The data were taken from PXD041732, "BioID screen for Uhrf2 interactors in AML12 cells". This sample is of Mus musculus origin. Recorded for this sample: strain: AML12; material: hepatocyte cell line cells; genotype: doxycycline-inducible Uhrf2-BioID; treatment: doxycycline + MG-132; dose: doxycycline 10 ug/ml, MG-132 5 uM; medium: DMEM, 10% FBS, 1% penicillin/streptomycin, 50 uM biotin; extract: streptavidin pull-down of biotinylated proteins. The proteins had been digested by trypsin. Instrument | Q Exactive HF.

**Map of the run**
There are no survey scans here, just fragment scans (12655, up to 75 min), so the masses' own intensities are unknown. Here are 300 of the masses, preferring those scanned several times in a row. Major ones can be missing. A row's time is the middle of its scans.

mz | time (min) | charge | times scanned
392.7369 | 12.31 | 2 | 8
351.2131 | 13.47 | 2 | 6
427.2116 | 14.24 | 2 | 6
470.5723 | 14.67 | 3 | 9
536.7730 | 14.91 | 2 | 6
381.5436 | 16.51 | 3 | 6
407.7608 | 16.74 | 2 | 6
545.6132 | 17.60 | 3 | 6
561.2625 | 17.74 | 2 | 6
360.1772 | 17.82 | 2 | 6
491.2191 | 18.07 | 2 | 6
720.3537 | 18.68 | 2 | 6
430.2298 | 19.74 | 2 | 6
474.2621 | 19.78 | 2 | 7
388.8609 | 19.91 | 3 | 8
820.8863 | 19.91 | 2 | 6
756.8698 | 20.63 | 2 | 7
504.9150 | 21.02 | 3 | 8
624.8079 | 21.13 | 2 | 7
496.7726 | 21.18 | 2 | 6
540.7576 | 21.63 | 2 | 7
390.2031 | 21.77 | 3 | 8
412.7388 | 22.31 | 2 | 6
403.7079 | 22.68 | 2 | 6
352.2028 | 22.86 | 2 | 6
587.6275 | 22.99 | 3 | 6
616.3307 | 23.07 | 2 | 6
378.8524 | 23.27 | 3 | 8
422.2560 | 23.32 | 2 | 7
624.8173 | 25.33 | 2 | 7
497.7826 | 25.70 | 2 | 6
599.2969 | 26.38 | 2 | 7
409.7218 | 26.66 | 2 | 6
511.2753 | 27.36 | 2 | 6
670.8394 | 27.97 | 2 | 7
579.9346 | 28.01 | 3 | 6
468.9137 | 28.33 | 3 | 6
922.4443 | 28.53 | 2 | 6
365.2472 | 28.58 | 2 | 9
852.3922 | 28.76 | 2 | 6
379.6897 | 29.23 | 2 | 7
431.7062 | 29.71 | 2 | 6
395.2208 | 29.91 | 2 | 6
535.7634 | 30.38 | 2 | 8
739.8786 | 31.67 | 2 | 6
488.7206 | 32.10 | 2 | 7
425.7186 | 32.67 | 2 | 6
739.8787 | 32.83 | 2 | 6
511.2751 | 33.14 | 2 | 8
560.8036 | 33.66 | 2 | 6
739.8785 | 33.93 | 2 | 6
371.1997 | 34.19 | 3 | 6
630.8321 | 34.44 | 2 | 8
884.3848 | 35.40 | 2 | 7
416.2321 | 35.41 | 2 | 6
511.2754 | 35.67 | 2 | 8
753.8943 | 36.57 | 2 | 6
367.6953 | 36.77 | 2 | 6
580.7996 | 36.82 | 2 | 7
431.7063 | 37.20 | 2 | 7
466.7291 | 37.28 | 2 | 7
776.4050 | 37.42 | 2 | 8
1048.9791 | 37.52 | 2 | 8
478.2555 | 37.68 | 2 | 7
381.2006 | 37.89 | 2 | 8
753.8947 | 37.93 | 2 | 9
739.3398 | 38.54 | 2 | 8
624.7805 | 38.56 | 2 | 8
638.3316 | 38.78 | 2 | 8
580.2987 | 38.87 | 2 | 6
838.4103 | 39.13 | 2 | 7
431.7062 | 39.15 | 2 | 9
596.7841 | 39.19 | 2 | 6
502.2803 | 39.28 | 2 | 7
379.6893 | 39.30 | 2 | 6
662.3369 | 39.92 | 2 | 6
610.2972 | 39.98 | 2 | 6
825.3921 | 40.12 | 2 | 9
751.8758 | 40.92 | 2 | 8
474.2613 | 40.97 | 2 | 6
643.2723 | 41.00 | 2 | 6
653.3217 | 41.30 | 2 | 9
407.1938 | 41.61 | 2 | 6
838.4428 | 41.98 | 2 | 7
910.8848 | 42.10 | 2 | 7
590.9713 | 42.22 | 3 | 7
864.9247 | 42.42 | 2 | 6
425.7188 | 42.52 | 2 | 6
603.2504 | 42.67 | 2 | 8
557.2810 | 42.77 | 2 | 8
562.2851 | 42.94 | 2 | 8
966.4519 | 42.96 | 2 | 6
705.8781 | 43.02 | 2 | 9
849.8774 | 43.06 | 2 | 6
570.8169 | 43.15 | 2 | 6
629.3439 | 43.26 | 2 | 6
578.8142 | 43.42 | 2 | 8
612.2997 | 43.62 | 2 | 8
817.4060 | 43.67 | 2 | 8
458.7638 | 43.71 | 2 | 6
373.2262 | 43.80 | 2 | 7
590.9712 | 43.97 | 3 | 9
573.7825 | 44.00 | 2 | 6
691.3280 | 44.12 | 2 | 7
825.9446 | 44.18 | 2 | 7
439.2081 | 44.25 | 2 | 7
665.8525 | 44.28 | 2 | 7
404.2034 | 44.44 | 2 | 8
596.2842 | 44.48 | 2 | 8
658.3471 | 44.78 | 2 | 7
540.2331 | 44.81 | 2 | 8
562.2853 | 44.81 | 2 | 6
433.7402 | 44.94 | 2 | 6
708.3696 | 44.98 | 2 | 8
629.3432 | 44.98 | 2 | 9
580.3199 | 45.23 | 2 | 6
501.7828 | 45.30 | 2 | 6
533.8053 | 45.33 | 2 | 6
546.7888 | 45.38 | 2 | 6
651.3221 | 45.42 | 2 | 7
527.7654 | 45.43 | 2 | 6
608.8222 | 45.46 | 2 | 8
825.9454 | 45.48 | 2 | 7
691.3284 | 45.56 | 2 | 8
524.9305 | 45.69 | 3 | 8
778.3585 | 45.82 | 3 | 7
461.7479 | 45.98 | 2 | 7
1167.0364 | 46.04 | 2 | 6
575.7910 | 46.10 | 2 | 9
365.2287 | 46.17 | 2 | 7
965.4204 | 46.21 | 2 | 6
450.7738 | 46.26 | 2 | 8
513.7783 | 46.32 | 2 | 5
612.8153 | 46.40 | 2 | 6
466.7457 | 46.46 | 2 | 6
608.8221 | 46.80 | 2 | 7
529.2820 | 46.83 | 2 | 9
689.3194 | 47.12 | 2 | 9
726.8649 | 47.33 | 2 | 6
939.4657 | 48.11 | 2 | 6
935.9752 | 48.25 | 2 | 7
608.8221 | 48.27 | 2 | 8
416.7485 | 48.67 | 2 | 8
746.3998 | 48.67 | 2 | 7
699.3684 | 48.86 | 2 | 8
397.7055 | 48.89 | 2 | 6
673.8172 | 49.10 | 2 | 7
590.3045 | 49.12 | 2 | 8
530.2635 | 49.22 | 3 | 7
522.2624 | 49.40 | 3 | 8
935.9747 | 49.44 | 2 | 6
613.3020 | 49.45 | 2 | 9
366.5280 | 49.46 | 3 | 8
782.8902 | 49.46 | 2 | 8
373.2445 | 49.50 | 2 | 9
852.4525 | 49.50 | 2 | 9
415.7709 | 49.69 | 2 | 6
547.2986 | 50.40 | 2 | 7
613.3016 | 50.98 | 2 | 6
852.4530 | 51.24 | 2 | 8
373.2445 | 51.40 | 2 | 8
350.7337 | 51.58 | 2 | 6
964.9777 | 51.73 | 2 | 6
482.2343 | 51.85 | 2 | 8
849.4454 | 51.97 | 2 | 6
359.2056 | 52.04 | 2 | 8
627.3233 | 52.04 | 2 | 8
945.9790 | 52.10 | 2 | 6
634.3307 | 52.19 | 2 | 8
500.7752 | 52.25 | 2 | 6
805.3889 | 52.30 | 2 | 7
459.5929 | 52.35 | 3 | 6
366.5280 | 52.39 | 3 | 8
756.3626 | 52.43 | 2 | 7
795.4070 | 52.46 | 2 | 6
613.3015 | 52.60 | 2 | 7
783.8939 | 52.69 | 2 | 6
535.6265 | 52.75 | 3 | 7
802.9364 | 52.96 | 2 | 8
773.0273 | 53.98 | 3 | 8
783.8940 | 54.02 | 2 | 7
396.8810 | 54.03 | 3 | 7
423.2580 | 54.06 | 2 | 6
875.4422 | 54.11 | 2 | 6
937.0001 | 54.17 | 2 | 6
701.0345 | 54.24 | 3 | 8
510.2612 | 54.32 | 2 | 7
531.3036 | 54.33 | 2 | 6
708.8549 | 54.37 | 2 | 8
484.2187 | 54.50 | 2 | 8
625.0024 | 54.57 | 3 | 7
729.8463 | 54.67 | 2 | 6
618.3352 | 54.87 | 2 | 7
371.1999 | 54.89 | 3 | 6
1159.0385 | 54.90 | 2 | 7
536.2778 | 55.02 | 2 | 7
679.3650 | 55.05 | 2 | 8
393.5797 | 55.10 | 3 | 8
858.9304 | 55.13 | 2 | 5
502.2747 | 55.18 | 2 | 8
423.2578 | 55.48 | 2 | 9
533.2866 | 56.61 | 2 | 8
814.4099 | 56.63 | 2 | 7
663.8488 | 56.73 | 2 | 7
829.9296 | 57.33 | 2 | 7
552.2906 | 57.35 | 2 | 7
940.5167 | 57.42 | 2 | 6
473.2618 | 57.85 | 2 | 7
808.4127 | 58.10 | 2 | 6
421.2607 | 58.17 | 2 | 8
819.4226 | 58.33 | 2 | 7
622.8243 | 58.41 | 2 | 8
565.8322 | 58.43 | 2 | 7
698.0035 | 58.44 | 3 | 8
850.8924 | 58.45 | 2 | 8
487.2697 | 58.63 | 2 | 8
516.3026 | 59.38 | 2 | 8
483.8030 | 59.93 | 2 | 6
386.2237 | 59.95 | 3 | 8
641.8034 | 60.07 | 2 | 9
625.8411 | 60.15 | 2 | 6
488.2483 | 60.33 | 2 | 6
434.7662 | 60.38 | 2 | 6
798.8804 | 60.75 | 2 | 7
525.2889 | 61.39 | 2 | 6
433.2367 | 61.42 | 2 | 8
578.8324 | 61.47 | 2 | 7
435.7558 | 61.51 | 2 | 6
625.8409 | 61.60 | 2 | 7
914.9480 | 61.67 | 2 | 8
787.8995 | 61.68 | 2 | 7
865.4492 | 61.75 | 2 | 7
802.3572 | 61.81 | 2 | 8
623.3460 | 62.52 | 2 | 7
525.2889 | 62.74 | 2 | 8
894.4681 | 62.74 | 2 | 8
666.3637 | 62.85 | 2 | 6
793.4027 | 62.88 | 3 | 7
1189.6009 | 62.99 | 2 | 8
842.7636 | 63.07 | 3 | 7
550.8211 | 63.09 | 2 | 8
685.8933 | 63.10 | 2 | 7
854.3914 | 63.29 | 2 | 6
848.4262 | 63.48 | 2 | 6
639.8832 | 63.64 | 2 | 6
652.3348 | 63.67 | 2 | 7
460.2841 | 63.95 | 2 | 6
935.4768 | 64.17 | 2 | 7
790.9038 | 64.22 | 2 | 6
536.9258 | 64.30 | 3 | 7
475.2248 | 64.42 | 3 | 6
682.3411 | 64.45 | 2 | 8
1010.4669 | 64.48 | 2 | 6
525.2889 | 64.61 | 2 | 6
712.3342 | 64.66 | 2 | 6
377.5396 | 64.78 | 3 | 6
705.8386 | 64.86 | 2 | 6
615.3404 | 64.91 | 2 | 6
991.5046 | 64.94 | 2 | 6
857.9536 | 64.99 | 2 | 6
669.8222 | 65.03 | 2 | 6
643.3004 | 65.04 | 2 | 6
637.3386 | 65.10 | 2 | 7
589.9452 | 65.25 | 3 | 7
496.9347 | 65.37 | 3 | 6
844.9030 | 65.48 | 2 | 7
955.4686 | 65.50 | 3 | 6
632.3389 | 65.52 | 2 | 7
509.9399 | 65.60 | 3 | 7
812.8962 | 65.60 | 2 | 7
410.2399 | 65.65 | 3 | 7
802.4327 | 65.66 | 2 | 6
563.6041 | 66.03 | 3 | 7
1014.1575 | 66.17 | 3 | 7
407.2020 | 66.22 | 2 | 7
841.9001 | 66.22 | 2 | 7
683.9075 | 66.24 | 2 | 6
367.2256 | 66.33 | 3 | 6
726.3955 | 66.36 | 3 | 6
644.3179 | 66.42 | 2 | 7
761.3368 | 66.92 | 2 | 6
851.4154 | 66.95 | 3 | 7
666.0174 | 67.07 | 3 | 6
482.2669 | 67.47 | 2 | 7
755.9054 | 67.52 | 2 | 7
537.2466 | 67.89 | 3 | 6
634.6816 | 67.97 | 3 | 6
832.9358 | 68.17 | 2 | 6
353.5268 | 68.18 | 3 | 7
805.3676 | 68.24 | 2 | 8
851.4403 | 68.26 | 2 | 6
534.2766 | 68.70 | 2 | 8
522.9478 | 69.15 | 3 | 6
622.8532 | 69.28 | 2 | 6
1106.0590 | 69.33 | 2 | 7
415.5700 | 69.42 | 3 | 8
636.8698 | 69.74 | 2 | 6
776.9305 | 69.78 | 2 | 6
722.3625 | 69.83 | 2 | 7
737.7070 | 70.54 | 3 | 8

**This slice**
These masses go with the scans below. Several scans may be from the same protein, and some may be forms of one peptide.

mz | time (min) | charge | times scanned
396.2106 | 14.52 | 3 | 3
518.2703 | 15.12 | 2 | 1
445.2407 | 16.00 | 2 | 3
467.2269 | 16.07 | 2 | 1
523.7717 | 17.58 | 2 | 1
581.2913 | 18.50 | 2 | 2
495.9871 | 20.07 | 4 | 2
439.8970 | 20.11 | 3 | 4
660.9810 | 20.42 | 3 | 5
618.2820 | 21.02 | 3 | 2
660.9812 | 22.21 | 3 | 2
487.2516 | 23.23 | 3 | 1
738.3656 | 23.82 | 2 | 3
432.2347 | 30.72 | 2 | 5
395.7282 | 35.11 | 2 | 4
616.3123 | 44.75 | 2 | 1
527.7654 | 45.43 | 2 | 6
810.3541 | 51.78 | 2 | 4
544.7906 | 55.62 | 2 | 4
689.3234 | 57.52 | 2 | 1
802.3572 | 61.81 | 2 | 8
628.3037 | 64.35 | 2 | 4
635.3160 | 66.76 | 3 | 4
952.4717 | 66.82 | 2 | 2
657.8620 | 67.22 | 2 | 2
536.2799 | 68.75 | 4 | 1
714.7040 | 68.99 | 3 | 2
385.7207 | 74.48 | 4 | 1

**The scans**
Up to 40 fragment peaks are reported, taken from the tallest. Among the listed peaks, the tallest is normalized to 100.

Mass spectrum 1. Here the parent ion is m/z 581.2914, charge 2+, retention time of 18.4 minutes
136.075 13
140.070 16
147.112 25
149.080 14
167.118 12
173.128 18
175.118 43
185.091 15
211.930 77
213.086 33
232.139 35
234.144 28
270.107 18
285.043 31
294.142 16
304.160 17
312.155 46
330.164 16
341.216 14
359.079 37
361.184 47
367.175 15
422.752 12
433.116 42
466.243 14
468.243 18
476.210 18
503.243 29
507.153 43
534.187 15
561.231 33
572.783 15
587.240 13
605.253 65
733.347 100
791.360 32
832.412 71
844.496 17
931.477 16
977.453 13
Peak assignments: [(175.118, "y1 +R"), (232.139, "y2 +G"), (361.184, "y3 +E"), (476.210, "y4 +D"), (605.253, "y5 +E"), (733.347, "y6 +K"), (367.175, "y6^2"), (832.412, "y7 +V"), (931.477, "y8 +V"), (466.243, "y8^2"), (330.164, "b3 +ETV"), (587.240, "y5-18"), (213.086, "b2-18"), (312.155, "b3-18"), (572.783, "prec-17^2")]
Putative peptide: ETVVKEDEGR
Chance of being right: 99%
Source protein: Tyrosine-protein kinase BAZ1B (Baz1b, Q9Z277)

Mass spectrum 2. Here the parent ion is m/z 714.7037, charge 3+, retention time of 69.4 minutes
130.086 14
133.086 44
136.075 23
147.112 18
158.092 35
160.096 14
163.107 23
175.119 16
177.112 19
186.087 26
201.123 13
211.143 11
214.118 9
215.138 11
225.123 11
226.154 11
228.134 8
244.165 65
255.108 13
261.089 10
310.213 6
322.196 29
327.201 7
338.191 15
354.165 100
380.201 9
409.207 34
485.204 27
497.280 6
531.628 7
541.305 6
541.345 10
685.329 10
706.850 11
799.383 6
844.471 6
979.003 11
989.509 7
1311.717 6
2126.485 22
Peak assignments: [(147.112, "y1 +K"), (244.165, "y2 +P"), (844.471, "y8"), (1311.717, "y13"), (979.003, "y19^2"), (186.087, "b2 +NA"), (685.329, "b14^2"), (799.383, "b16^2 +VE"), (130.086, "y1-17"), (226.154, "y2-18"), (255.108, "b3-18"), (158.092, "a2")]
Putative peptide: NASVNAHHGPALEAVETTVPK
Chance of being right: 90%
Source protein: Tyrosine-protein kinase BAZ1B (Baz1b, Q9Z277)

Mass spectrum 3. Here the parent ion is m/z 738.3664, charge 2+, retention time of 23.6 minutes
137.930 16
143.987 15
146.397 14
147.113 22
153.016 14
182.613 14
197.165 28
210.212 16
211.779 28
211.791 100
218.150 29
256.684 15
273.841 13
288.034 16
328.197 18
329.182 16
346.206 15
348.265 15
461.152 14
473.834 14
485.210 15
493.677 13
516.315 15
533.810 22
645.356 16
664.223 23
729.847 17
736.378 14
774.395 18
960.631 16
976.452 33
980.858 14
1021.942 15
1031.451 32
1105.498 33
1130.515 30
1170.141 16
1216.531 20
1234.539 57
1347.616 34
Peak assignments: [(147.113, "y1 +K"), (218.150, "y2 +A"), (346.206, "y3 +Q"), (516.315, "y5 +AV"), (645.356, "y6 +E"), (774.395, "y7 +E"), (976.452, "y9 +SD"), (1105.498, "y10 +E"), (1234.539, "y11 +E"), (1347.616, "y12 +I"), (1031.451, "b9"), (1130.515, "b10 +V"), (328.197, "y3-18"), (329.182, "y3-17"), (1216.531, "y11-18"), (729.847, "prec-17^2"), (461.152, "EESD internal")]
Putative peptide: KIEESDEEAVQAK
Chance of being right: 99%
Source protein: Lysine-specific demethylase 2A (Kdm2a, P59997)

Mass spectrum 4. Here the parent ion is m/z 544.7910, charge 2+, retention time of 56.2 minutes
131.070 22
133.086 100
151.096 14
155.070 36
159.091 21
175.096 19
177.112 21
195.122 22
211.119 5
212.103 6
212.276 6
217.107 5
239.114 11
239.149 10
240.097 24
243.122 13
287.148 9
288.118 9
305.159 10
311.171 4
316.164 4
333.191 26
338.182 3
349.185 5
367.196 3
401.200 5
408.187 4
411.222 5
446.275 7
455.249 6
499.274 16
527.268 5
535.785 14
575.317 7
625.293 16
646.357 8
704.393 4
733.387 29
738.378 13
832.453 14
Peak assignments: [(333.191, "y2 +WK"), (446.275, "y3 +L"), (575.317, "y4 +E"), (646.357, "y5 +A"), (733.387, "y6 +S"), (367.196, "y6^2"), (832.453, "y7 +V"), (316.164, "y2-17"), (239.114, "b2-18"), (240.097, "b2-17"), (338.182, "b3-18"), (625.293, "b6-18"), (738.378, "b7-18"), (535.785, "prec-18^2"), (288.118, "SAE internal"), (401.200, "SAEL internal"), (159.091, "immonium W")]
Putative peptide: QQVSAELWK
Chance of being right: 99%
Source protein: Tyrosine-protein kinase BAZ1B (Baz1b, Q9Z277)

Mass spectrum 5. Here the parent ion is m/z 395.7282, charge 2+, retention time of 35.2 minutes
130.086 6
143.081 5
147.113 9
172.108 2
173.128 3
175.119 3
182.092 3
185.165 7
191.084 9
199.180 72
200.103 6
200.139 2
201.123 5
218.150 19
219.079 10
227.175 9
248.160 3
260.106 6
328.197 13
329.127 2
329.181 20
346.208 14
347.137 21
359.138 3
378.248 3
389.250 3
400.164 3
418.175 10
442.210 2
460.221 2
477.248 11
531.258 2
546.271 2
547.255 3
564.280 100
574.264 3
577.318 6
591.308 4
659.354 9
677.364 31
Peak assignments: [(147.113, "y1 +K"), (218.150, "y2 +A"), (346.208, "y3 +Q"), (477.248, "y4 +M"), (564.280, "y5 +S"), (677.364, "y6 +L"), (227.175, "b2 +LL"), (130.086, "y1-17"), (200.139, "y2-18"), (201.123, "y2-17"), (328.197, "y3-18"), (329.181, "y3-17"), (460.221, "y4-17"), (546.271, "y5-18"), (547.255, "y5-17"), (659.354, "y6-18"), (199.180, "a2"), (172.108, "QA-28 internal"), (191.084, "SM-28 internal"), (200.103, "QA internal"), (219.079, "SM internal"), (260.106, "MQ internal"), (329.127, "SMQ-18 internal"), (347.137, "SMQ internal"), (418.175, "SMQA internal")]
Putative peptide: LLSMQAK
Chance of being right: 99%
Source protein: Tyrosine-protein kinase BAZ1B (Baz1b, Q9Z277)

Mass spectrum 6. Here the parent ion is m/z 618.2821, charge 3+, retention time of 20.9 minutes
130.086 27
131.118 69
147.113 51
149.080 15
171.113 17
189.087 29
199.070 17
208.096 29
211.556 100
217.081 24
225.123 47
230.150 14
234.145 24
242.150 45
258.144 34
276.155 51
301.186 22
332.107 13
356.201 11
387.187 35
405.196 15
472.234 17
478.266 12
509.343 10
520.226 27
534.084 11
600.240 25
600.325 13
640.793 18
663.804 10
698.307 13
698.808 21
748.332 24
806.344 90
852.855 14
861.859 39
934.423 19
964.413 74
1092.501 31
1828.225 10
Peak assignments: [(147.113, "y1 +K"), (276.155, "y2 +E"), (405.196, "y3 +E"), (520.226, "y4 +D"), (748.332, "y6 +EV"), (964.413, "y8 +SE"), (1092.501, "y9 +K"), (640.793, "y11^2 +ST"), (698.307, "y12^2 +D"), (806.344, "y14^2 +SE"), (242.150, "b2 +LQ"), (130.086, "y1-17"), (258.144, "y2-18"), (387.187, "y3-18"), (861.859, "y15-17^2"), (225.123, "b2-17"), (301.186, "a3"), (189.087, "ST internal"), (199.070, "SE-18 internal"), (217.081, "SE internal"), (230.150, "TK internal"), (332.107, "SED internal"), (698.808, "y12^2 isotope")]
Putative peptide: LQSEDSTKSEEVDEEK
Chance of being right: 99%
Source protein: Tyrosine-protein kinase BAZ1B (Baz1b, Q9Z277)

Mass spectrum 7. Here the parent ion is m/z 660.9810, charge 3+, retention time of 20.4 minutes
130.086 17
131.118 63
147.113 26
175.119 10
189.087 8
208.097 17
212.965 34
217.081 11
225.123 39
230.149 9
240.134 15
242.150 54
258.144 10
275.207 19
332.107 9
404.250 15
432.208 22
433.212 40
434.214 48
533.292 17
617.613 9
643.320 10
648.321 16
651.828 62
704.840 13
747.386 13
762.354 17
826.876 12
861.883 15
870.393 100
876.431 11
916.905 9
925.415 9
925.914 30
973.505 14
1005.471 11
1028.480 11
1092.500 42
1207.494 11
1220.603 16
Compared with scan 6, this peptide measures about 128.10 Da heavier. The peaks in common include scan 6's b2 and y1. Moved by the same mass: that scan's y2 to 404.250 (y3 here), y3 to 533.292 (y4 here), y4 to 648.321 (y5 here), y6 to 876.431 (y7 here), y8 to 1092.500 (y9 here).
Peak assignments: [(147.113, "y1 +K"), (275.207, "y2 +K"), (404.250, "y3 +E"), (533.292, "y4 +E"), (648.321, "y5 +D"), (747.386, "y6 +V"), (876.431, "y7 +E"), (1005.471, "y8 +E"), (1092.500, "y9 +S"), (1220.603, "y10 +K"), (704.840, "y12^2 +ST"), (762.354, "y13^2 +D"), (826.876, "y14^2 +E"), (870.393, "y15^2 +S"), (242.150, "b2 +LQ"), (130.086, "y1-17"), (258.144, "y4-18^2"), (861.883, "y15-17^2"), (925.415, "y16-18^2"), (925.914, "y16-17^2"), (225.123, "b2-17"), (189.087, "ST internal"), (217.081, "SE internal"), (230.149, "TK internal"), (332.107, "SED internal"), (432.208, "DSTK internal")]
Putative peptide: LQSEDSTKSEEVDEEKK
Chance of being right: 99%
Source protein: Tyrosine-protein kinase BAZ1B (Baz1b, Q9Z277)

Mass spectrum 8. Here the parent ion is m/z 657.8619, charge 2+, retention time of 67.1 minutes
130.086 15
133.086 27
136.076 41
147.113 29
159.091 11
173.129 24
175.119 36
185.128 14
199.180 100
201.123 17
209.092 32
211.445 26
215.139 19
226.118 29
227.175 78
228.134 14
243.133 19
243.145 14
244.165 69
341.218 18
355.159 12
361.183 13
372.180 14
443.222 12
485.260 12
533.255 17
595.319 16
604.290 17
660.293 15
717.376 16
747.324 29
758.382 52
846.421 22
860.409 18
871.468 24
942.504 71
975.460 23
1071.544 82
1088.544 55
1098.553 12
Peak assignments: [(147.113, "y1 +K"), (244.165, "y2 +P"), (533.255, "y5 +SSD"), (604.290, "y6 +A"), (717.376, "y7 +L"), (846.421, "y8 +E"), (975.460, "y9 +E"), (1088.544, "y10 +L"), (227.175, "b2 +IL"), (1071.544, "b10"), (130.086, "y1-17"), (199.180, "a2"), (185.128, "LA internal"), (215.139, "LE-28 internal"), (243.133, "LE internal"), (485.260, "LLEE internal")]
Putative peptide: ILLEELASSDPK
Chance of being right: 99%
Source protein: Lysine-specific demethylase 2A (Kdm2a, P59997)
Probably co-isolated: NKEAIYSGYIR (2+), giving y1 175.119, b2 243.145, b4 443.222, y5 595.319, y6 758.382, y7 871.468, y8 942.504

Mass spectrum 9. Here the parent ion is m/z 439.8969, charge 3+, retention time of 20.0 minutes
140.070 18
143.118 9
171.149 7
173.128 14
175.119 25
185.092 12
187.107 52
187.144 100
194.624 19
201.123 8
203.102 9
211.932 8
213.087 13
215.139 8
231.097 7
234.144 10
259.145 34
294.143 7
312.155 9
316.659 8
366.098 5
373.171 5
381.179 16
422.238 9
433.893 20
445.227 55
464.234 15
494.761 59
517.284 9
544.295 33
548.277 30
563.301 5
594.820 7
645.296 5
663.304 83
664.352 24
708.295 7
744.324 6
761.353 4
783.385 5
Against scan 1, this peptide measures about 156.10 Da heavier. Shared peaks include that scan's y1. Moved by the same mass, divided by the ion's charge: that scan's y3 to 517.284 (y4 here), y5 to 761.353 (y6 here), y6^2 to 445.227 (y7^2 here), y8^2 to 544.295 (y9^2 here).
Peak assignments: [(175.119, "y1 +R"), (194.624, "y3^2 +GR"), (517.284, "y4 +E"), (259.145, "y4^2"), (316.659, "y5^2 +D"), (761.353, "y6 +E"), (381.179, "y6^2"), (445.227, "y7^2 +K"), (494.761, "y8^2 +V"), (544.295, "y9^2 +V"), (594.820, "y10^2 +T"), (231.097, "b2 +ET"), (744.324, "y6-17"), (213.087, "b2-18"), (312.155, "b3-18"), (783.385, "b7-18"), (203.102, "a2"), (433.893, "prec-18^3"), (173.128, "TV-28 internal"), (201.123, "TV internal"), (373.171, "KED internal")]
Putative peptide: ETVVKEDEGRR
Chance of being right: 99%
Source protein: Tyrosine-protein kinase BAZ1B (Baz1b, Q9Z277)

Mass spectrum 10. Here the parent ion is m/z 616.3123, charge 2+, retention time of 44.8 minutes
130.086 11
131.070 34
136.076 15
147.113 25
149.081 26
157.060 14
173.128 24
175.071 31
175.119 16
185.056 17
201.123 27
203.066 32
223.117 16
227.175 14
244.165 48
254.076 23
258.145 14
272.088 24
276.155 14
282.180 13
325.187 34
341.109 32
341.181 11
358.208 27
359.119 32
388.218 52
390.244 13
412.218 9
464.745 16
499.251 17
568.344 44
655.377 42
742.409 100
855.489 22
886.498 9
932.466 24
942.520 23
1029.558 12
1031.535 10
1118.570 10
Peak assignments: [(147.113, "y1 +K"), (244.165, "y2 +P"), (358.208, "y3 +N"), (568.344, "y5 +PL"), (655.377, "y6 +S"), (742.409, "y7 +S"), (855.489, "y8 +L"), (942.520, "y9 +S"), (1029.558, "y10 +S"), (203.066, "b2 +DS"), (130.086, "y1-17"), (341.181, "y3-17"), (185.056, "b2-18"), (272.088, "b3-18"), (359.119, "b4-18"), (175.071, "a2"), (173.128, "SL-28 internal"), (201.123, "SL internal"), (325.187, "PLN internal"), (412.218, "SPLN internal")]
Putative peptide: DSSSLSSPLNPK
Chance of being right: 99%
Source protein: Tyrosine-protein kinase BAZ1B (Baz1b, Q9Z277)

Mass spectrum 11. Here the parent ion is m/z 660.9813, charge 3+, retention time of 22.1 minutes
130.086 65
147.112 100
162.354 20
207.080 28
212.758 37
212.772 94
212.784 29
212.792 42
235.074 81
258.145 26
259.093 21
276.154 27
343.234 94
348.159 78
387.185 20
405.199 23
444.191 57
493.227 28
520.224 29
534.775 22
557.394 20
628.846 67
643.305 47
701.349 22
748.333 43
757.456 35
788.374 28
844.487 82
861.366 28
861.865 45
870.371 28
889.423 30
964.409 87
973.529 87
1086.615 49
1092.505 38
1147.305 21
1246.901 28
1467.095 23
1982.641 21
Compared with scan 6, this peptide measures about 128.10 Da heavier. Recurring here: scan 6's y1, y2, y3, y4, y6, y8 and y9.
Peak assignments: [(147.112, "y1 +K"), (276.154, "y2 +E"), (405.199, "y3 +E"), (520.224, "y4 +D"), (748.333, "y6 +EV"), (964.409, "y8 +SE"), (1092.505, "y9 +K"), (870.371, "y15^2"), (701.349, "b6"), (788.374, "b7 +S"), (889.423, "b8 +T"), (130.086, "y1-17"), (258.145, "y2-18"), (387.185, "y3-18"), (861.366, "y15-18^2"), (861.865, "y15-17^2")]
Putative peptide: KLQSEDSTKSEEVDEEK
Chance of being right: 99%
Source protein: Tyrosine-protein kinase BAZ1B (Baz1b, Q9Z277)

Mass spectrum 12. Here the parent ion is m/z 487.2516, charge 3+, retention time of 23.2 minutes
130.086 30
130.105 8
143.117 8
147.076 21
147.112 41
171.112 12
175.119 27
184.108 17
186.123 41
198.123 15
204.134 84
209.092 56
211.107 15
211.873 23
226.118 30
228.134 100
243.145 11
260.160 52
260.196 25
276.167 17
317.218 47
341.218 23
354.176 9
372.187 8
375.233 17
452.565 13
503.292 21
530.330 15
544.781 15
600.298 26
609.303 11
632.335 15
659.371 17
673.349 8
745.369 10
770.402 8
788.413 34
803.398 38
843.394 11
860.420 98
Peak assignments: [(147.112, "y1 +K"), (204.134, "y2 +G"), (317.218, "y3 +L"), (530.330, "y5 +NV"), (659.371, "y6 +E"), (788.413, "y7 +E"), (544.781, "y10^2 +N(deam)GK"), (609.303, "y11^2 +E"), (673.349, "y12^2 +K"), (243.145, "b2 +NK"), (372.187, "b3 +E"), (130.086, "y1-17"), (186.123, "y2-18"), (770.402, "y7-18"), (600.298, "y11-18^2"), (226.118, "b2-17"), (354.176, "b3-18")]
Putative peptide: NKEN(deam)GKEENVLGK
Chance of being right: 95%
Source protein: Tyrosine-protein kinase BAZ1B (Baz1b, Q9Z277)

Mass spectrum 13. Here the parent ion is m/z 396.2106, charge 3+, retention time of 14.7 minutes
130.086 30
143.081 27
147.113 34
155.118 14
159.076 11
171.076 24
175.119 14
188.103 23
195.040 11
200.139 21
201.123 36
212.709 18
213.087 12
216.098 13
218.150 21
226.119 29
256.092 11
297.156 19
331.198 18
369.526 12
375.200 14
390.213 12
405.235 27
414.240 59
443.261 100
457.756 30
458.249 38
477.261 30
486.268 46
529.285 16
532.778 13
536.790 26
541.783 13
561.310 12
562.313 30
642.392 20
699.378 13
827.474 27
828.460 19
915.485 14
Peak assignments: [(147.113, "y1 +K"), (331.198, "y3 +PS"), (827.474, "y7"), (414.240, "y7^2"), (457.756, "y8^2 +S"), (486.268, "y9^2 +G"), (536.790, "y10^2 +T"), (216.098, "b2 +NT"), (130.086, "y1-17"), (405.235, "y7-18^2"), (477.261, "y9-18^2"), (256.092, "b3-17"), (188.103, "a2"), (159.076, "TG internal"), (213.087, "PD internal")]
Putative peptide: NTGSPDRKPSK
Chance of being right: 99%
Source protein: Tyrosine-protein kinase BAZ1B (Baz1b, Q9Z277)
Probably co-isolated: KAASGEAKPQAK (3+), giving b2 200.139, y2 218.150, y4 443.261, y6 642.392, y8 828.460, y9 915.485

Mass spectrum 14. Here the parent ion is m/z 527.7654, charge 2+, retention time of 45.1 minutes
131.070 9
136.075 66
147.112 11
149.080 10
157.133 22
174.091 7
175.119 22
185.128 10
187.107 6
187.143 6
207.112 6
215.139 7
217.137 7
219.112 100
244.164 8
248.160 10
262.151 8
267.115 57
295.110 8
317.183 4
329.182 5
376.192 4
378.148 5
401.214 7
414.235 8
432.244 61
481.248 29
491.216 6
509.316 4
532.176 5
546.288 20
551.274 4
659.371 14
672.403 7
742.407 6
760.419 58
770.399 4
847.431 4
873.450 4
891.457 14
Peak assignments: [(147.112, "y1 +K"), (248.160, "y2 +T"), (432.244, "y4 +PS"), (546.288, "y5 +N"), (659.371, "y6 +L"), (760.419, "y7 +T"), (891.457, "y8 +M"), (295.110, "b2 +YM"), (317.183, "y3-18"), (414.235, "y4-18"), (742.407, "y7-18"), (873.450, "y8-18"), (378.148, "b3-18"), (267.115, "a2"), (187.143, "TL-28 internal"), (215.139, "TL internal"), (329.182, "TLN internal"), (136.075, "immonium Y")]
Putative peptide: YMTLNPSTK
Chance of being right: 99%
Source protein: Tyrosine-protein kinase BAZ1B (Baz1b, Q9Z277)

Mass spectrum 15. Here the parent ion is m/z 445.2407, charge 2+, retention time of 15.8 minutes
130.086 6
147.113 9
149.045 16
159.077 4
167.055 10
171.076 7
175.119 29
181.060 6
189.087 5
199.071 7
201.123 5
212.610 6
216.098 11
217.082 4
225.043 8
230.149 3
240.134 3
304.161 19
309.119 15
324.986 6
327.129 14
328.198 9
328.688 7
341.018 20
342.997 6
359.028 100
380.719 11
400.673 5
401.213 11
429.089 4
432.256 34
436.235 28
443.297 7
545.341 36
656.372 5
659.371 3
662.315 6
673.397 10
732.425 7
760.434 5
Peak assignments: [(175.119, "y1 +R"), (304.161, "y2 +E"), (432.256, "y3 +K"), (545.341, "y4 +L"), (673.397, "y5 +Q"), (760.434, "y6 +S"), (380.719, "y6^2"), (217.082, "b2 +ES"), (656.372, "y5-17"), (328.198, "y5-18^2"), (328.688, "y5-17^2"), (199.071, "b2-18"), (327.129, "b3-18"), (189.087, "a2"), (436.235, "prec-18^2"), (216.098, "SQ internal")]
Putative peptide: ESQLKER
Chance of being right: 99%
Source protein: Tyrosine-protein kinase BAZ1B (Baz1b, Q9Z277)

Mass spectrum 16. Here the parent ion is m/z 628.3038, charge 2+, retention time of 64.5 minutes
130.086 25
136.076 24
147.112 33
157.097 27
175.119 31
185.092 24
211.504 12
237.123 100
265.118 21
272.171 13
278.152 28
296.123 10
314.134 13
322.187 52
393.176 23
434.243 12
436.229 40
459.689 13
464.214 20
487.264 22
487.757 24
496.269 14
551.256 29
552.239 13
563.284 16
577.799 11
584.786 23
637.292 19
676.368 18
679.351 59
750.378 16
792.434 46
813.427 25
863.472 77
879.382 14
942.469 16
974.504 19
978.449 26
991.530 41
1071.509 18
Peak assignments: [(147.112, "y1 +K"), (278.152, "y2 +M"), (434.243, "y4 +GV"), (563.284, "y5 +E"), (676.368, "y6 +L"), (813.427, "y7 +H"), (942.469, "y8 +E"), (1071.509, "y9 +E"), (584.786, "y10^2 +P"), (185.092, "b2 +SP"), (314.134, "b3 +E"), (879.382, "b8"), (978.449, "b9 +V"), (130.086, "y1-17"), (296.123, "b3-18"), (157.097, "a2")]
Putative peptide: SPEEHLEGVMK
Chance of being right: 99%
Source protein: Tyrosine-protein kinase BAZ1B (Baz1b, Q9Z277)
Probably co-isolated: TYQAIKDFNR (2+), giving y1 175.119, b2 265.118, b3 393.176, y3 436.229, b4 464.214, y4 551.256, y5 679.351, y6 792.434, y7 863.472, y8 991.530

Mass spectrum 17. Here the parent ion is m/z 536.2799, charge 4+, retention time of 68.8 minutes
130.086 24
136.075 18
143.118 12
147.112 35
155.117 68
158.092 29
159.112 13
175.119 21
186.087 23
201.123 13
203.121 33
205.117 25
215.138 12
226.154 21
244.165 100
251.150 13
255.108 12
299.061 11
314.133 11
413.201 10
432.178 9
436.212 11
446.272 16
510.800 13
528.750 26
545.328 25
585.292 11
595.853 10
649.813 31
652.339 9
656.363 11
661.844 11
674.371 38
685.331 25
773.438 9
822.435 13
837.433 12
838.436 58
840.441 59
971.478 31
Same neutral mass as scan 2, at another charge. Recurring here: that scan's b2, b14^2, y1 and y2.
Peak assignments: [(147.112, "y1 +K"), (244.165, "y2 +P"), (545.328, "y5 +TTV"), (674.371, "y6 +E"), (773.438, "y7 +V"), (656.363, "y13^2"), (186.087, "b2 +NA"), (528.750, "b11^2"), (585.292, "b12^2 +L"), (649.813, "b13^2 +E"), (685.331, "b14^2 +A"), (130.086, "y1-17"), (226.154, "y2-18"), (255.108, "b3-18"), (158.092, "a2"), (201.123, "TV internal")]
Putative peptide: NASVNAHHGPALEAVETTVPK
Chance of being right: 99%
Source protein: Tyrosine-protein kinase BAZ1B (Baz1b, Q9Z277)

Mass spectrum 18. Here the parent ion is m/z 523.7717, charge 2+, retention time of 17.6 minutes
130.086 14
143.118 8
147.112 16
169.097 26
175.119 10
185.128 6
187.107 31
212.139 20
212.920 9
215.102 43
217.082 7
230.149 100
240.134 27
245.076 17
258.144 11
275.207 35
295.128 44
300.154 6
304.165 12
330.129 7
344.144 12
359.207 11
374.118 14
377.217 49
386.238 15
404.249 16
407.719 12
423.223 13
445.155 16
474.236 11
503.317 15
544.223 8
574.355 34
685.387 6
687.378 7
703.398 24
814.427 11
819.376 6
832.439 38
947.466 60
Peak assignments: [(147.112, "y1 +K"), (275.207, "y2 +K"), (404.249, "y3 +E"), (503.317, "y4 +V"), (574.355, "y5 +A"), (703.398, "y6 +E"), (832.439, "y7 +E"), (947.466, "y8 +D"), (474.236, "y8^2"), (215.102, "b2 +VD"), (344.144, "b3 +E"), (544.223, "b5 +EA"), (130.086, "y1-17"), (386.238, "y3-18"), (685.387, "y6-18"), (814.427, "y7-18"), (407.719, "y7-18^2"), (187.107, "a2"), (217.082, "DE-28 internal"), (230.149, "EK-28 internal"), (240.134, "EK-18 internal"), (245.076, "DE internal"), (258.144, "EK internal"), (300.154, "EAV internal"), (330.129, "EEA internal"), (374.118, "DEE internal"), (445.155, "DEEA internal")]
Putative peptide: VDEEAVEKK
Chance of being right: 99%
Source protein: Tyrosine-protein kinase BAZ1B (Baz1b, Q9Z277)

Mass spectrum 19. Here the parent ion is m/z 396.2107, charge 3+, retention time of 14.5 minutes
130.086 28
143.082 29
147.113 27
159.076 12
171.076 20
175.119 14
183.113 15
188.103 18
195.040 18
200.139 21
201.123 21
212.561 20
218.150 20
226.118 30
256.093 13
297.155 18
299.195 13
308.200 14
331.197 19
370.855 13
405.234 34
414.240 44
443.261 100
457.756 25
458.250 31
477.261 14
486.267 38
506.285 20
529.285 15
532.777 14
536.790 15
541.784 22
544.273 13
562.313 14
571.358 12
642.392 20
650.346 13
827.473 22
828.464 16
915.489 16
The same precursor as scan 13 and at about the same time. Shared peaks include that scan's y1, y3, y7, y7^2, y8^2, y9^2 and y10^2.
Peak assignments: [(147.113, "y1 +K"), (331.197, "y3 +PS"), (308.200, "y5^2 +RK"), (827.473, "y7 +PD"), (414.240, "y7^2"), (457.756, "y8^2 +S"), (486.267, "y9^2 +G"), (536.790, "y10^2 +T"), (130.086, "y1-17"), (299.195, "y5-18^2"), (405.234, "y7-18^2"), (477.261, "y9-18^2"), (256.093, "b3-17"), (188.103, "a2")]
Putative peptide: NTGSPDRKPSK
Chance of being right: 99%
Source protein: Tyrosine-protein kinase BAZ1B (Baz1b, Q9Z277)
Probably co-isolated: KAASGEAKPQAK (3+), giving b2 200.139, y2 218.150, y4 443.261, b6 544.273, y5 571.358, y6 642.392, y9 915.489

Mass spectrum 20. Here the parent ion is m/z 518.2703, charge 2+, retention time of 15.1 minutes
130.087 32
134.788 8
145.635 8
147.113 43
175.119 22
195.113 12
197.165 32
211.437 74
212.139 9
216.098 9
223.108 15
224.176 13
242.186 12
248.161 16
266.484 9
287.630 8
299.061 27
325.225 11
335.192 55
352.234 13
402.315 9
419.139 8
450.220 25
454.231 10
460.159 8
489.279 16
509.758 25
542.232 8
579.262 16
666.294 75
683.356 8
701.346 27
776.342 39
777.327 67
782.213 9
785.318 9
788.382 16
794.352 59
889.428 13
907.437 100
Against scan 11, this peptide measures about 945.40 Da lighter. The peaks in common include that scan's b6, b7, b8 and y1.
Peak assignments: [(147.113, "y1 +K"), (248.161, "y2 +T"), (335.192, "y3 +S"), (450.220, "y4 +D"), (579.262, "y5 +E"), (666.294, "y6 +S"), (794.352, "y7 +Q"), (907.437, "y8 +L"), (242.186, "b2 +KL"), (701.346, "b6"), (788.382, "b7 +S"), (889.428, "b8 +T"), (130.087, "y1-17"), (776.342, "y7-18"), (777.327, "y7-17"), (224.176, "b2-18"), (352.234, "b3-18"), (509.758, "prec-17^2"), (216.098, "QS internal"), (419.139, "SEDS internal")]
Putative peptide: KLQSEDSTK
Chance of being right: 99%
Source protein: Tyrosine-protein kinase BAZ1B (Baz1b, Q9Z277)

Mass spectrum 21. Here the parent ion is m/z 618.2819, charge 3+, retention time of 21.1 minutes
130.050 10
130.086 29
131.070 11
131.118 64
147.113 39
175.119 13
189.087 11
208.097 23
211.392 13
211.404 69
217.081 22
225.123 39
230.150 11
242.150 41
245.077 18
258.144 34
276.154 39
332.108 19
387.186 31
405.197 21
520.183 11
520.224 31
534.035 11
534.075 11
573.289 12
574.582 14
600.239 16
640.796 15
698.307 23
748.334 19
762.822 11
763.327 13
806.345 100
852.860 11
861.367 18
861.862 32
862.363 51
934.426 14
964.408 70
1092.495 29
Same precursor as scan 6 and at about the same time. The peaks in common include that scan's y3, y4, y6, y8, y9, y11^2, y12^2 and y14^2.
Peak assignments: [(147.113, "y1 +K"), (276.154, "y2 +E"), (405.197, "y3 +E"), (520.224, "y4 +D"), (748.334, "y6 +EV"), (964.408, "y8 +SE"), (1092.495, "y9 +K"), (640.796, "y11^2 +ST"), (698.307, "y12^2 +D"), (762.822, "y13^2 +E"), (806.345, "y14^2 +S"), (242.150, "b2 +LQ"), (130.086, "y1-17"), (258.144, "y2-18"), (387.186, "y3-18"), (861.367, "y15-18^2"), (861.862, "y15-17^2"), (225.123, "b2-17"), (189.087, "ST internal"), (217.081, "SE internal"), (230.150, "TK internal"), (245.077, "ED internal"), (332.108, "SED internal"), (763.327, "y13^2 isotope"), (862.363, "y15-17^2 isotope")]
Putative peptide: LQSEDSTKSEEVDEEK
Chance of being right: 99%
Source protein: Tyrosine-protein kinase BAZ1B (Baz1b, Q9Z277)

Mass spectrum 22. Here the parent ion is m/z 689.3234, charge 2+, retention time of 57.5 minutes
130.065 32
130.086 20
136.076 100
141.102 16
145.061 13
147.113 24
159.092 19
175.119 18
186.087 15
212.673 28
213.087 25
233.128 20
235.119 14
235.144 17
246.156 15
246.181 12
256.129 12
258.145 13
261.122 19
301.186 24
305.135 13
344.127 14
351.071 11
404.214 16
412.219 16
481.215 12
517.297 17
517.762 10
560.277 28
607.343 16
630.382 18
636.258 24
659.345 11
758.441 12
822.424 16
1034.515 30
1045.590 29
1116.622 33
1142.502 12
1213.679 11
Peak assignments: [(147.113, "y1 +K"), (246.181, "y2 +V"), (1034.515, "y9"), (517.762, "y9^2"), (344.127, "b3 +MPD"), (130.086, "y1-17")]
Putative peptide: MPDPDFTVNDVK
Chance of being right: 90%
Source protein: Lysine-specific demethylase 2A (Kdm2a, P59997)

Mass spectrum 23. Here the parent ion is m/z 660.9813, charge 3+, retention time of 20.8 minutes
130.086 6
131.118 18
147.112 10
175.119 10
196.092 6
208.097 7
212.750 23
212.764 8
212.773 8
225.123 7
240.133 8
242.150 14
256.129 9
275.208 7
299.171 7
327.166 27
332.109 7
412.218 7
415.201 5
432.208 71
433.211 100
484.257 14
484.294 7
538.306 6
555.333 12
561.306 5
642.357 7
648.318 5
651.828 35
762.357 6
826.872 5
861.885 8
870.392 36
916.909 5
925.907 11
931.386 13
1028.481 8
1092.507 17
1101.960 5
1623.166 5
The same precursor as scan 7 and at about the same time. Shared peaks include that scan's b2, y1, y2, y5, y9, y13^2, y14^2 and y15^2.
Peak assignments: [(147.112, "y1 +K"), (275.208, "y2 +K"), (648.318, "y5 +DEE"), (1092.507, "y9"), (762.357, "y13^2"), (826.872, "y14^2 +E"), (870.392, "y15^2 +S"), (242.150, "b2 +LQ"), (130.086, "y1-17"), (861.885, "y15-17^2"), (925.907, "y16-17^2"), (225.123, "b2-17"), (332.109, "SED internal"), (432.208, "DSTK internal")]
Putative peptide: LQSEDSTKSEEVDEEKK
Chance of being right: 90%
Source protein: Tyrosine-protein kinase BAZ1B (Baz1b, Q9Z277)

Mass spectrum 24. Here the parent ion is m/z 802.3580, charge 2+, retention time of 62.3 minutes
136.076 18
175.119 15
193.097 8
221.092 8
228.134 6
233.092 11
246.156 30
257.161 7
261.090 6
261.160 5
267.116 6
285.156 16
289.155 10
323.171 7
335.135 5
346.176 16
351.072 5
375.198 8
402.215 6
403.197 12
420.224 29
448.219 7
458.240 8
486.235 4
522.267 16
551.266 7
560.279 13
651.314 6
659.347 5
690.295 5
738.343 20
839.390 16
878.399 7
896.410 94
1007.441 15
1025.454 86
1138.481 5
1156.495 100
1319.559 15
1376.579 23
Peak assignments: [(175.119, "y1 +R"), (246.156, "y2 +A"), (375.198, "y3 +E"), (522.267, "y4 +F"), (651.314, "y5 +E"), (738.343, "y6 +S"), (839.390, "y7 +T"), (896.410, "y8 +G"), (1025.454, "y9 +E"), (1156.495, "y10 +M"), (1319.559, "y11 +Y"), (1376.579, "y12 +G"), (228.134, "b3 +GGL"), (285.156, "b4 +G"), (448.219, "b5 +Y"), (878.399, "y8-18"), (1007.441, "y9-18"), (1138.481, "y10-18"), (690.295, "b7-18"), (257.161, "a4"), (420.224, "a5"), (193.097, "GY-28 internal"), (221.092, "GY internal"), (261.090, "ME internal"), (136.076, "immonium Y")]
Putative peptide: GGLGYMEGTSEFEAR
Chance of being right: 99%
Source protein: Tyrosine-protein kinase BAZ1B (Baz1b, Q9Z277)

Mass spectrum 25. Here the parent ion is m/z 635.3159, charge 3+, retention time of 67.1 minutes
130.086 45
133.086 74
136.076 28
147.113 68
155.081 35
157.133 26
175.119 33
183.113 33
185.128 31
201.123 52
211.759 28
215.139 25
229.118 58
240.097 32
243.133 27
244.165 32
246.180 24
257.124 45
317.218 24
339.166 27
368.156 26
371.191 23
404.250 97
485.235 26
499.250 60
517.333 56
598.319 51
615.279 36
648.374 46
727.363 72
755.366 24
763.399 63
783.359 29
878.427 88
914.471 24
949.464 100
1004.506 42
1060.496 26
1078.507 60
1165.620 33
Peak assignments: [(147.113, "y1 +K"), (246.180, "y2 +V"), (317.218, "y3 +A"), (404.250, "y4 +S"), (517.333, "y5 +I"), (648.374, "y6 +M"), (763.399, "y7 +D"), (878.427, "y8 +D"), (949.464, "y9 +A"), (1078.507, "y10 +E"), (243.133, "b2 +IE"), (371.191, "b3 +Q"), (499.250, "b4 +Q"), (598.319, "b5 +V"), (727.363, "b6 +E"), (130.086, "y1-17"), (1060.496, "y10-18"), (215.139, "a2"), (183.113, "IS-18 internal"), (201.123, "IS internal"), (229.118, "VE internal"), (257.124, "QQ internal"), (485.235, "EQQV internal")]
Putative peptide: IEQQVEVEADDMISAVK
Chance of being right: 99%
Source protein: Tyrosine-protein kinase BAZ1B (Baz1b, Q9Z277)

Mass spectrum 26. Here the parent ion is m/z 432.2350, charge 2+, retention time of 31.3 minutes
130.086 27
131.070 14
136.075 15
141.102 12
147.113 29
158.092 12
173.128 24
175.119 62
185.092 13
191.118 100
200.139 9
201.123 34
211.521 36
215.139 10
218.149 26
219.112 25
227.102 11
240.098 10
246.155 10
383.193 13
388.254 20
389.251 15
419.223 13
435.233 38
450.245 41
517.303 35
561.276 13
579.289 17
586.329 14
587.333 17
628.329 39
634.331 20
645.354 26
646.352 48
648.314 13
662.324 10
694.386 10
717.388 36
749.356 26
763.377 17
Peak assignments: [(147.113, "y1 +K"), (218.149, "y2 +A"), (388.254, "y4 +GI"), (645.354, "y6 +QE"), (219.112, "b2 +AF"), (130.086, "y1-17"), (200.139, "y2-18"), (201.123, "y2-17"), (628.329, "y6-17"), (191.118, "a2")]
Putative peptide: AFQEGIAK
Chance of being right: 99%
Source protein: Tyrosine-protein kinase BAZ1B (Baz1b, Q9Z277)

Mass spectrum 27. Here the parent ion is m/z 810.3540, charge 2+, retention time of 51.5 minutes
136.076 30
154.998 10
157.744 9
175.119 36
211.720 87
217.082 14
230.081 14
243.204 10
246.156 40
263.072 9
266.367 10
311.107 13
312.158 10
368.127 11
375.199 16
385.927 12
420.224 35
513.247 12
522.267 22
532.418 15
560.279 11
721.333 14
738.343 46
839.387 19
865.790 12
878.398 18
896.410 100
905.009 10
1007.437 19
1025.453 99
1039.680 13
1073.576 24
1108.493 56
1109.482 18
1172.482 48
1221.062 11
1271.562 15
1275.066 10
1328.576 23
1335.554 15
Relative to scan 24, the neutral mass is about 15.99 Da heavier. The peaks in common include scan 24's y1, y2, y3, y4, y6, y7, y8 and y9. Moved by the same mass: scan 24's y10 to 1172.482, y11 to 1335.554.
Peak assignments: [(175.119, "y1 +R"), (246.156, "y2 +A"), (375.199, "y3 +E"), (522.267, "y4 +F"), (738.343, "y6 +SE"), (839.387, "y7 +T"), (896.410, "y8 +G"), (1025.453, "y9 +E"), (1172.482, "y10 +M(ox)"), (1335.554, "y11 +Y"), (878.398, "y8-18"), (1007.437, "y9-18"), (1108.493, "y10-64"), (1271.562, "y11-64"), (1328.576, "y12-64"), (217.082, "SE internal"), (311.107, "YM(ox) internal"), (368.127, "GYM(ox) internal"), (136.076, "immonium Y")]
Putative peptide: GGLGYM(ox)EGTSEFEAR
Chance of being right: 99%
Source protein: Tyrosine-protein kinase BAZ1B (Baz1b, Q9Z277)

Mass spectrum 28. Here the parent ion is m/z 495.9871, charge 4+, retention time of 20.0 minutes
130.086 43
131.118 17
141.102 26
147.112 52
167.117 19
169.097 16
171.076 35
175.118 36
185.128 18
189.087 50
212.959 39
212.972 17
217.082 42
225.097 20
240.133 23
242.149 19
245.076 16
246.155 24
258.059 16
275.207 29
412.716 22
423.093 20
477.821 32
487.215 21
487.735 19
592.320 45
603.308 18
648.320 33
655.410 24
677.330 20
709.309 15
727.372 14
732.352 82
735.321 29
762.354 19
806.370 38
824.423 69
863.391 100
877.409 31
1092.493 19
The same neutral mass as scan 7, in a different charge state and at about the same time. Recurring here: scan 7's b2, y1, y2, y5, y9 and y13^2.
Peak assignments: [(147.112, "y1 +K"), (275.207, "y2 +K"), (648.320, "y5 +DEE"), (1092.493, "y9"), (762.354, "y13^2"), (242.149, "b2 +LQ"), (130.086, "y1-17")]
Putative peptide: LQSEDSTKSEEVDEEKK
Chance of being right: 90%
Source protein: Tyrosine-protein kinase BAZ1B (Baz1b, Q9Z277)

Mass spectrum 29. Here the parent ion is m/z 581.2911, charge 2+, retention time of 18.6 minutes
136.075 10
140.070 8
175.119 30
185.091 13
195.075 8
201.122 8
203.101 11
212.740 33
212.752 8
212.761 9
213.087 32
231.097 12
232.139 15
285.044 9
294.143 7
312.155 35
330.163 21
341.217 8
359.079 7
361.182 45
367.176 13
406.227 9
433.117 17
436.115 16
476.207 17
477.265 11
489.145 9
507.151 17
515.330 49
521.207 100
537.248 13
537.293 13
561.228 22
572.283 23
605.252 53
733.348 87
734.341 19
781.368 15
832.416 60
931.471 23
Same precursor as scan 1 and at about the same time. The peaks in common include that scan's y2, y3, y4, y5, y6, y6^2, y7 and y8.
Peak assignments: [(175.119, "y1 +R"), (232.139, "y2 +G"), (361.182, "y3 +E"), (476.207, "y4 +D"), (605.252, "y5 +E"), (733.348, "y6 +K"), (367.176, "y6^2"), (832.416, "y7 +V"), (931.471, "y8 +V"), (231.097, "b2 +ET"), (330.163, "b3 +V"), (213.087, "b2-18"), (312.155, "b3-18"), (203.101, "a2"), (572.283, "prec-18^2"), (201.122, "TV internal")]
Putative peptide: ETVVKEDEGR
Chance of being right: 99%
Source protein: Tyrosine-protein kinase BAZ1B (Baz1b, Q9Z277)

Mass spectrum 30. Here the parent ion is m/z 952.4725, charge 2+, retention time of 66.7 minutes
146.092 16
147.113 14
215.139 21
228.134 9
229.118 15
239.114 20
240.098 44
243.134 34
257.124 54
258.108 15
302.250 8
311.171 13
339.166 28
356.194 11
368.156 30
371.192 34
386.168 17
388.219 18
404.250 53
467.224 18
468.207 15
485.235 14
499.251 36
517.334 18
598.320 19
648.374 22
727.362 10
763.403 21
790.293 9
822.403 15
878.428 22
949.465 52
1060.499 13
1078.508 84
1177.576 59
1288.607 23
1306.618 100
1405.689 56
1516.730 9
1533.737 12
Same neutral mass as scan 25, at another charge and at about the same time. The peaks in common include that scan's y1, y4, y5, y6, y7, y8, y9 and y10.
Peak assignments: [(147.113, "y1 +K"), (404.250, "y4 +SAV"), (517.334, "y5 +I"), (648.374, "y6 +M"), (763.403, "y7 +D"), (878.428, "y8 +D"), (949.465, "y9 +A"), (1078.508, "y10 +E"), (1177.576, "y11 +V"), (1306.618, "y12 +E"), (1405.689, "y13 +V"), (1533.737, "y14 +Q"), (243.134, "b2 +IE"), (371.192, "b3 +Q"), (499.251, "b4 +Q"), (598.320, "b5 +V"), (727.362, "b6 +E"), (1060.499, "y10-18"), (1288.607, "y12-18"), (1516.730, "y14-17"), (822.403, "y15-18^2"), (215.139, "a2"), (228.134, "QV internal"), (229.118, "VE internal"), (240.098, "EQ-18 internal"), (257.124, "QQ internal"), (258.108, "EQ internal"), (356.194, "QQV internal"), (368.156, "EQQ-18 internal"), (386.168, "EQQ internal"), (485.235, "EQQV internal")]
Putative peptide: IEQQVEVEADDMISAVK
Chance of being right: 99%
Source protein: Tyrosine-protein kinase BAZ1B (Baz1b, Q9Z277)

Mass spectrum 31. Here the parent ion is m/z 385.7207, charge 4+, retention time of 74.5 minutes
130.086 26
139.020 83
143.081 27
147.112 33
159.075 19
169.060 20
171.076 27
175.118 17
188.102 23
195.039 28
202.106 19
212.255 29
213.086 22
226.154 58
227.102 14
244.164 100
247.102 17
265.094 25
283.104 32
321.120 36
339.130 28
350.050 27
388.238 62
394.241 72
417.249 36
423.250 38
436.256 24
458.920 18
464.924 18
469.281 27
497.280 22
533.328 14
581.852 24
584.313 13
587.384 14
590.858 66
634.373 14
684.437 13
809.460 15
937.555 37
Against scan 19, this peptide measures about 353.24 Da heavier. The peaks in common include that scan's y1. Shifted by that mass, divided by the ion's charge: that scan's y3 to 684.437 (y6 here), y7^2 to 590.858 (y10^2 here), y8^2 to 634.373 (y11^2 here).
Peak assignments: [(147.112, "y1 +K"), (244.164, "y2 +P"), (587.384, "y5 +SKK"), (684.437, "y6 +P"), (590.858, "y10^2"), (394.241, "y10^3"), (634.373, "y11^2 +S"), (423.250, "y11^3"), (130.086, "y1-17"), (226.154, "y2-18"), (533.328, "y9-18^2"), (581.852, "y10-18^2"), (188.102, "a2"), (497.280, "PDRK internal")]
Putative peptide: NTGSPDRKPSKKPK
Chance of being right: 90%
Source protein: Tyrosine-protein kinase BAZ1B (Baz1b, Q9Z277)

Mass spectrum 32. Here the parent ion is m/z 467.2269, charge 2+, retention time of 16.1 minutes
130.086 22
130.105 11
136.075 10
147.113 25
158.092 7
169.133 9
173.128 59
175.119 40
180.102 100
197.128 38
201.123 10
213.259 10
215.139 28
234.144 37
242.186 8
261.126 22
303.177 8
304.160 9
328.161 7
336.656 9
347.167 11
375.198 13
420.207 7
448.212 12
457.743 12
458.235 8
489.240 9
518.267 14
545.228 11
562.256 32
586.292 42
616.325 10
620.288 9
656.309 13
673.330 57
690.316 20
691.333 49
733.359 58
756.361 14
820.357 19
Peak assignments: [(147.113, "y1 +K"), (375.198, "y3 +NN"), (489.240, "y4 +N"), (586.292, "y5 +P"), (673.330, "y6 +S"), (820.357, "y7 +M(ox)"), (261.126, "b2 +IM(ox)"), (130.086, "y1-17"), (328.161, "y6-18^2"), (756.361, "y7-64"), (197.128, "b2-64")]
Putative peptide: IM(ox)SPNNNK
Chance of being right: 99%
Source protein: Tyrosine-protein kinase BAZ1B (Baz1b, Q9Z277)

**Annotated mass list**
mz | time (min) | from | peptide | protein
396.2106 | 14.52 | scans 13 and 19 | NTGSPDRKPSK | Baz1b
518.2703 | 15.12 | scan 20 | KLQSEDSTK | Baz1b
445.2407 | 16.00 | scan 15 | ESQLKER | Baz1b
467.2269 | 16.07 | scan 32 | IM(ox)SPNNNK | Baz1b
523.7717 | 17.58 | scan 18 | VDEEAVEKK | Baz1b
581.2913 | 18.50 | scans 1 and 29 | ETVVKEDEGR | Baz1b
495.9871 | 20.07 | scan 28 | LQSEDSTKSEEVDEEKK | Baz1b
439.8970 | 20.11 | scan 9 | ETVVKEDEGRR | Baz1b
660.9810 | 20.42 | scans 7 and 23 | LQSEDSTKSEEVDEEKK | Baz1b
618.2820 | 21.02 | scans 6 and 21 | LQSEDSTKSEEVDEEK | Baz1b
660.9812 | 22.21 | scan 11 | KLQSEDSTKSEEVDEEK | Baz1b
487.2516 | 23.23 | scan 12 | NKEN(deam)GKEENVLGK | Baz1b
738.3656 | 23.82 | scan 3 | KIEESDEEAVQAK | Kdm2a
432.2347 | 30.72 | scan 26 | AFQEGIAK | Baz1b
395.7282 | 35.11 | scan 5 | LLSMQAK | Baz1b
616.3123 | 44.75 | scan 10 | DSSSLSSPLNPK | Baz1b
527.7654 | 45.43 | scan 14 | YMTLNPSTK | Baz1b
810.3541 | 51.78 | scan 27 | GGLGYM(ox)EGTSEFEAR | Baz1b
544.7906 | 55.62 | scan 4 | QQVSAELWK | Baz1b
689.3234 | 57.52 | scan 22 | MPDPDFTVNDVK | Kdm2a
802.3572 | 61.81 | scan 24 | GGLGYMEGTSEFEAR | Baz1b
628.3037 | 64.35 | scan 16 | SPEEHLEGVMK | Baz1b
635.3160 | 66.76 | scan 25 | IEQQVEVEADDMISAVK | Baz1b
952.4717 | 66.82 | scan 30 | IEQQVEVEADDMISAVK | Baz1b
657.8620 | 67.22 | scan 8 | ILLEELASSDPK | Kdm2a
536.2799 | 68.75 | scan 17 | NASVNAHHGPALEAVETTVPK | Baz1b
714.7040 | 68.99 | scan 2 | NASVNAHHGPALEAVETTVPK | Baz1b
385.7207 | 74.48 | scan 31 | NTGSPDRKPSKKPK | Baz1b

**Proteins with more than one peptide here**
- Scans 1, 2, 4, 5, 6, 7, 9, 10, 11, 12, 13, 14, 15, 16, 17, 18, 19, 20, 21, 23, 24, 25, 26, 27, 28, 29, 30, 31 and 32: 21 peptides of Tyrosine-protein kinase BAZ1B (Baz1b, Q9Z277). These scans cover residues 143-151, 177-187, 298-306, 309-322, 324-335, 361-379, 771-779, 806-818, 828-844, 848-854, 887-894, 965-985, 1014-1020, 1069-1083 and 1121-1138 of its 1479 residues.
- Scans 3, 8 and 22: 3 peptides of Lysine-specific demethylase 2A (Kdm2a, P59997). These scans cover residues 88-99, 494-505 and 688-700 of its 1161 residues.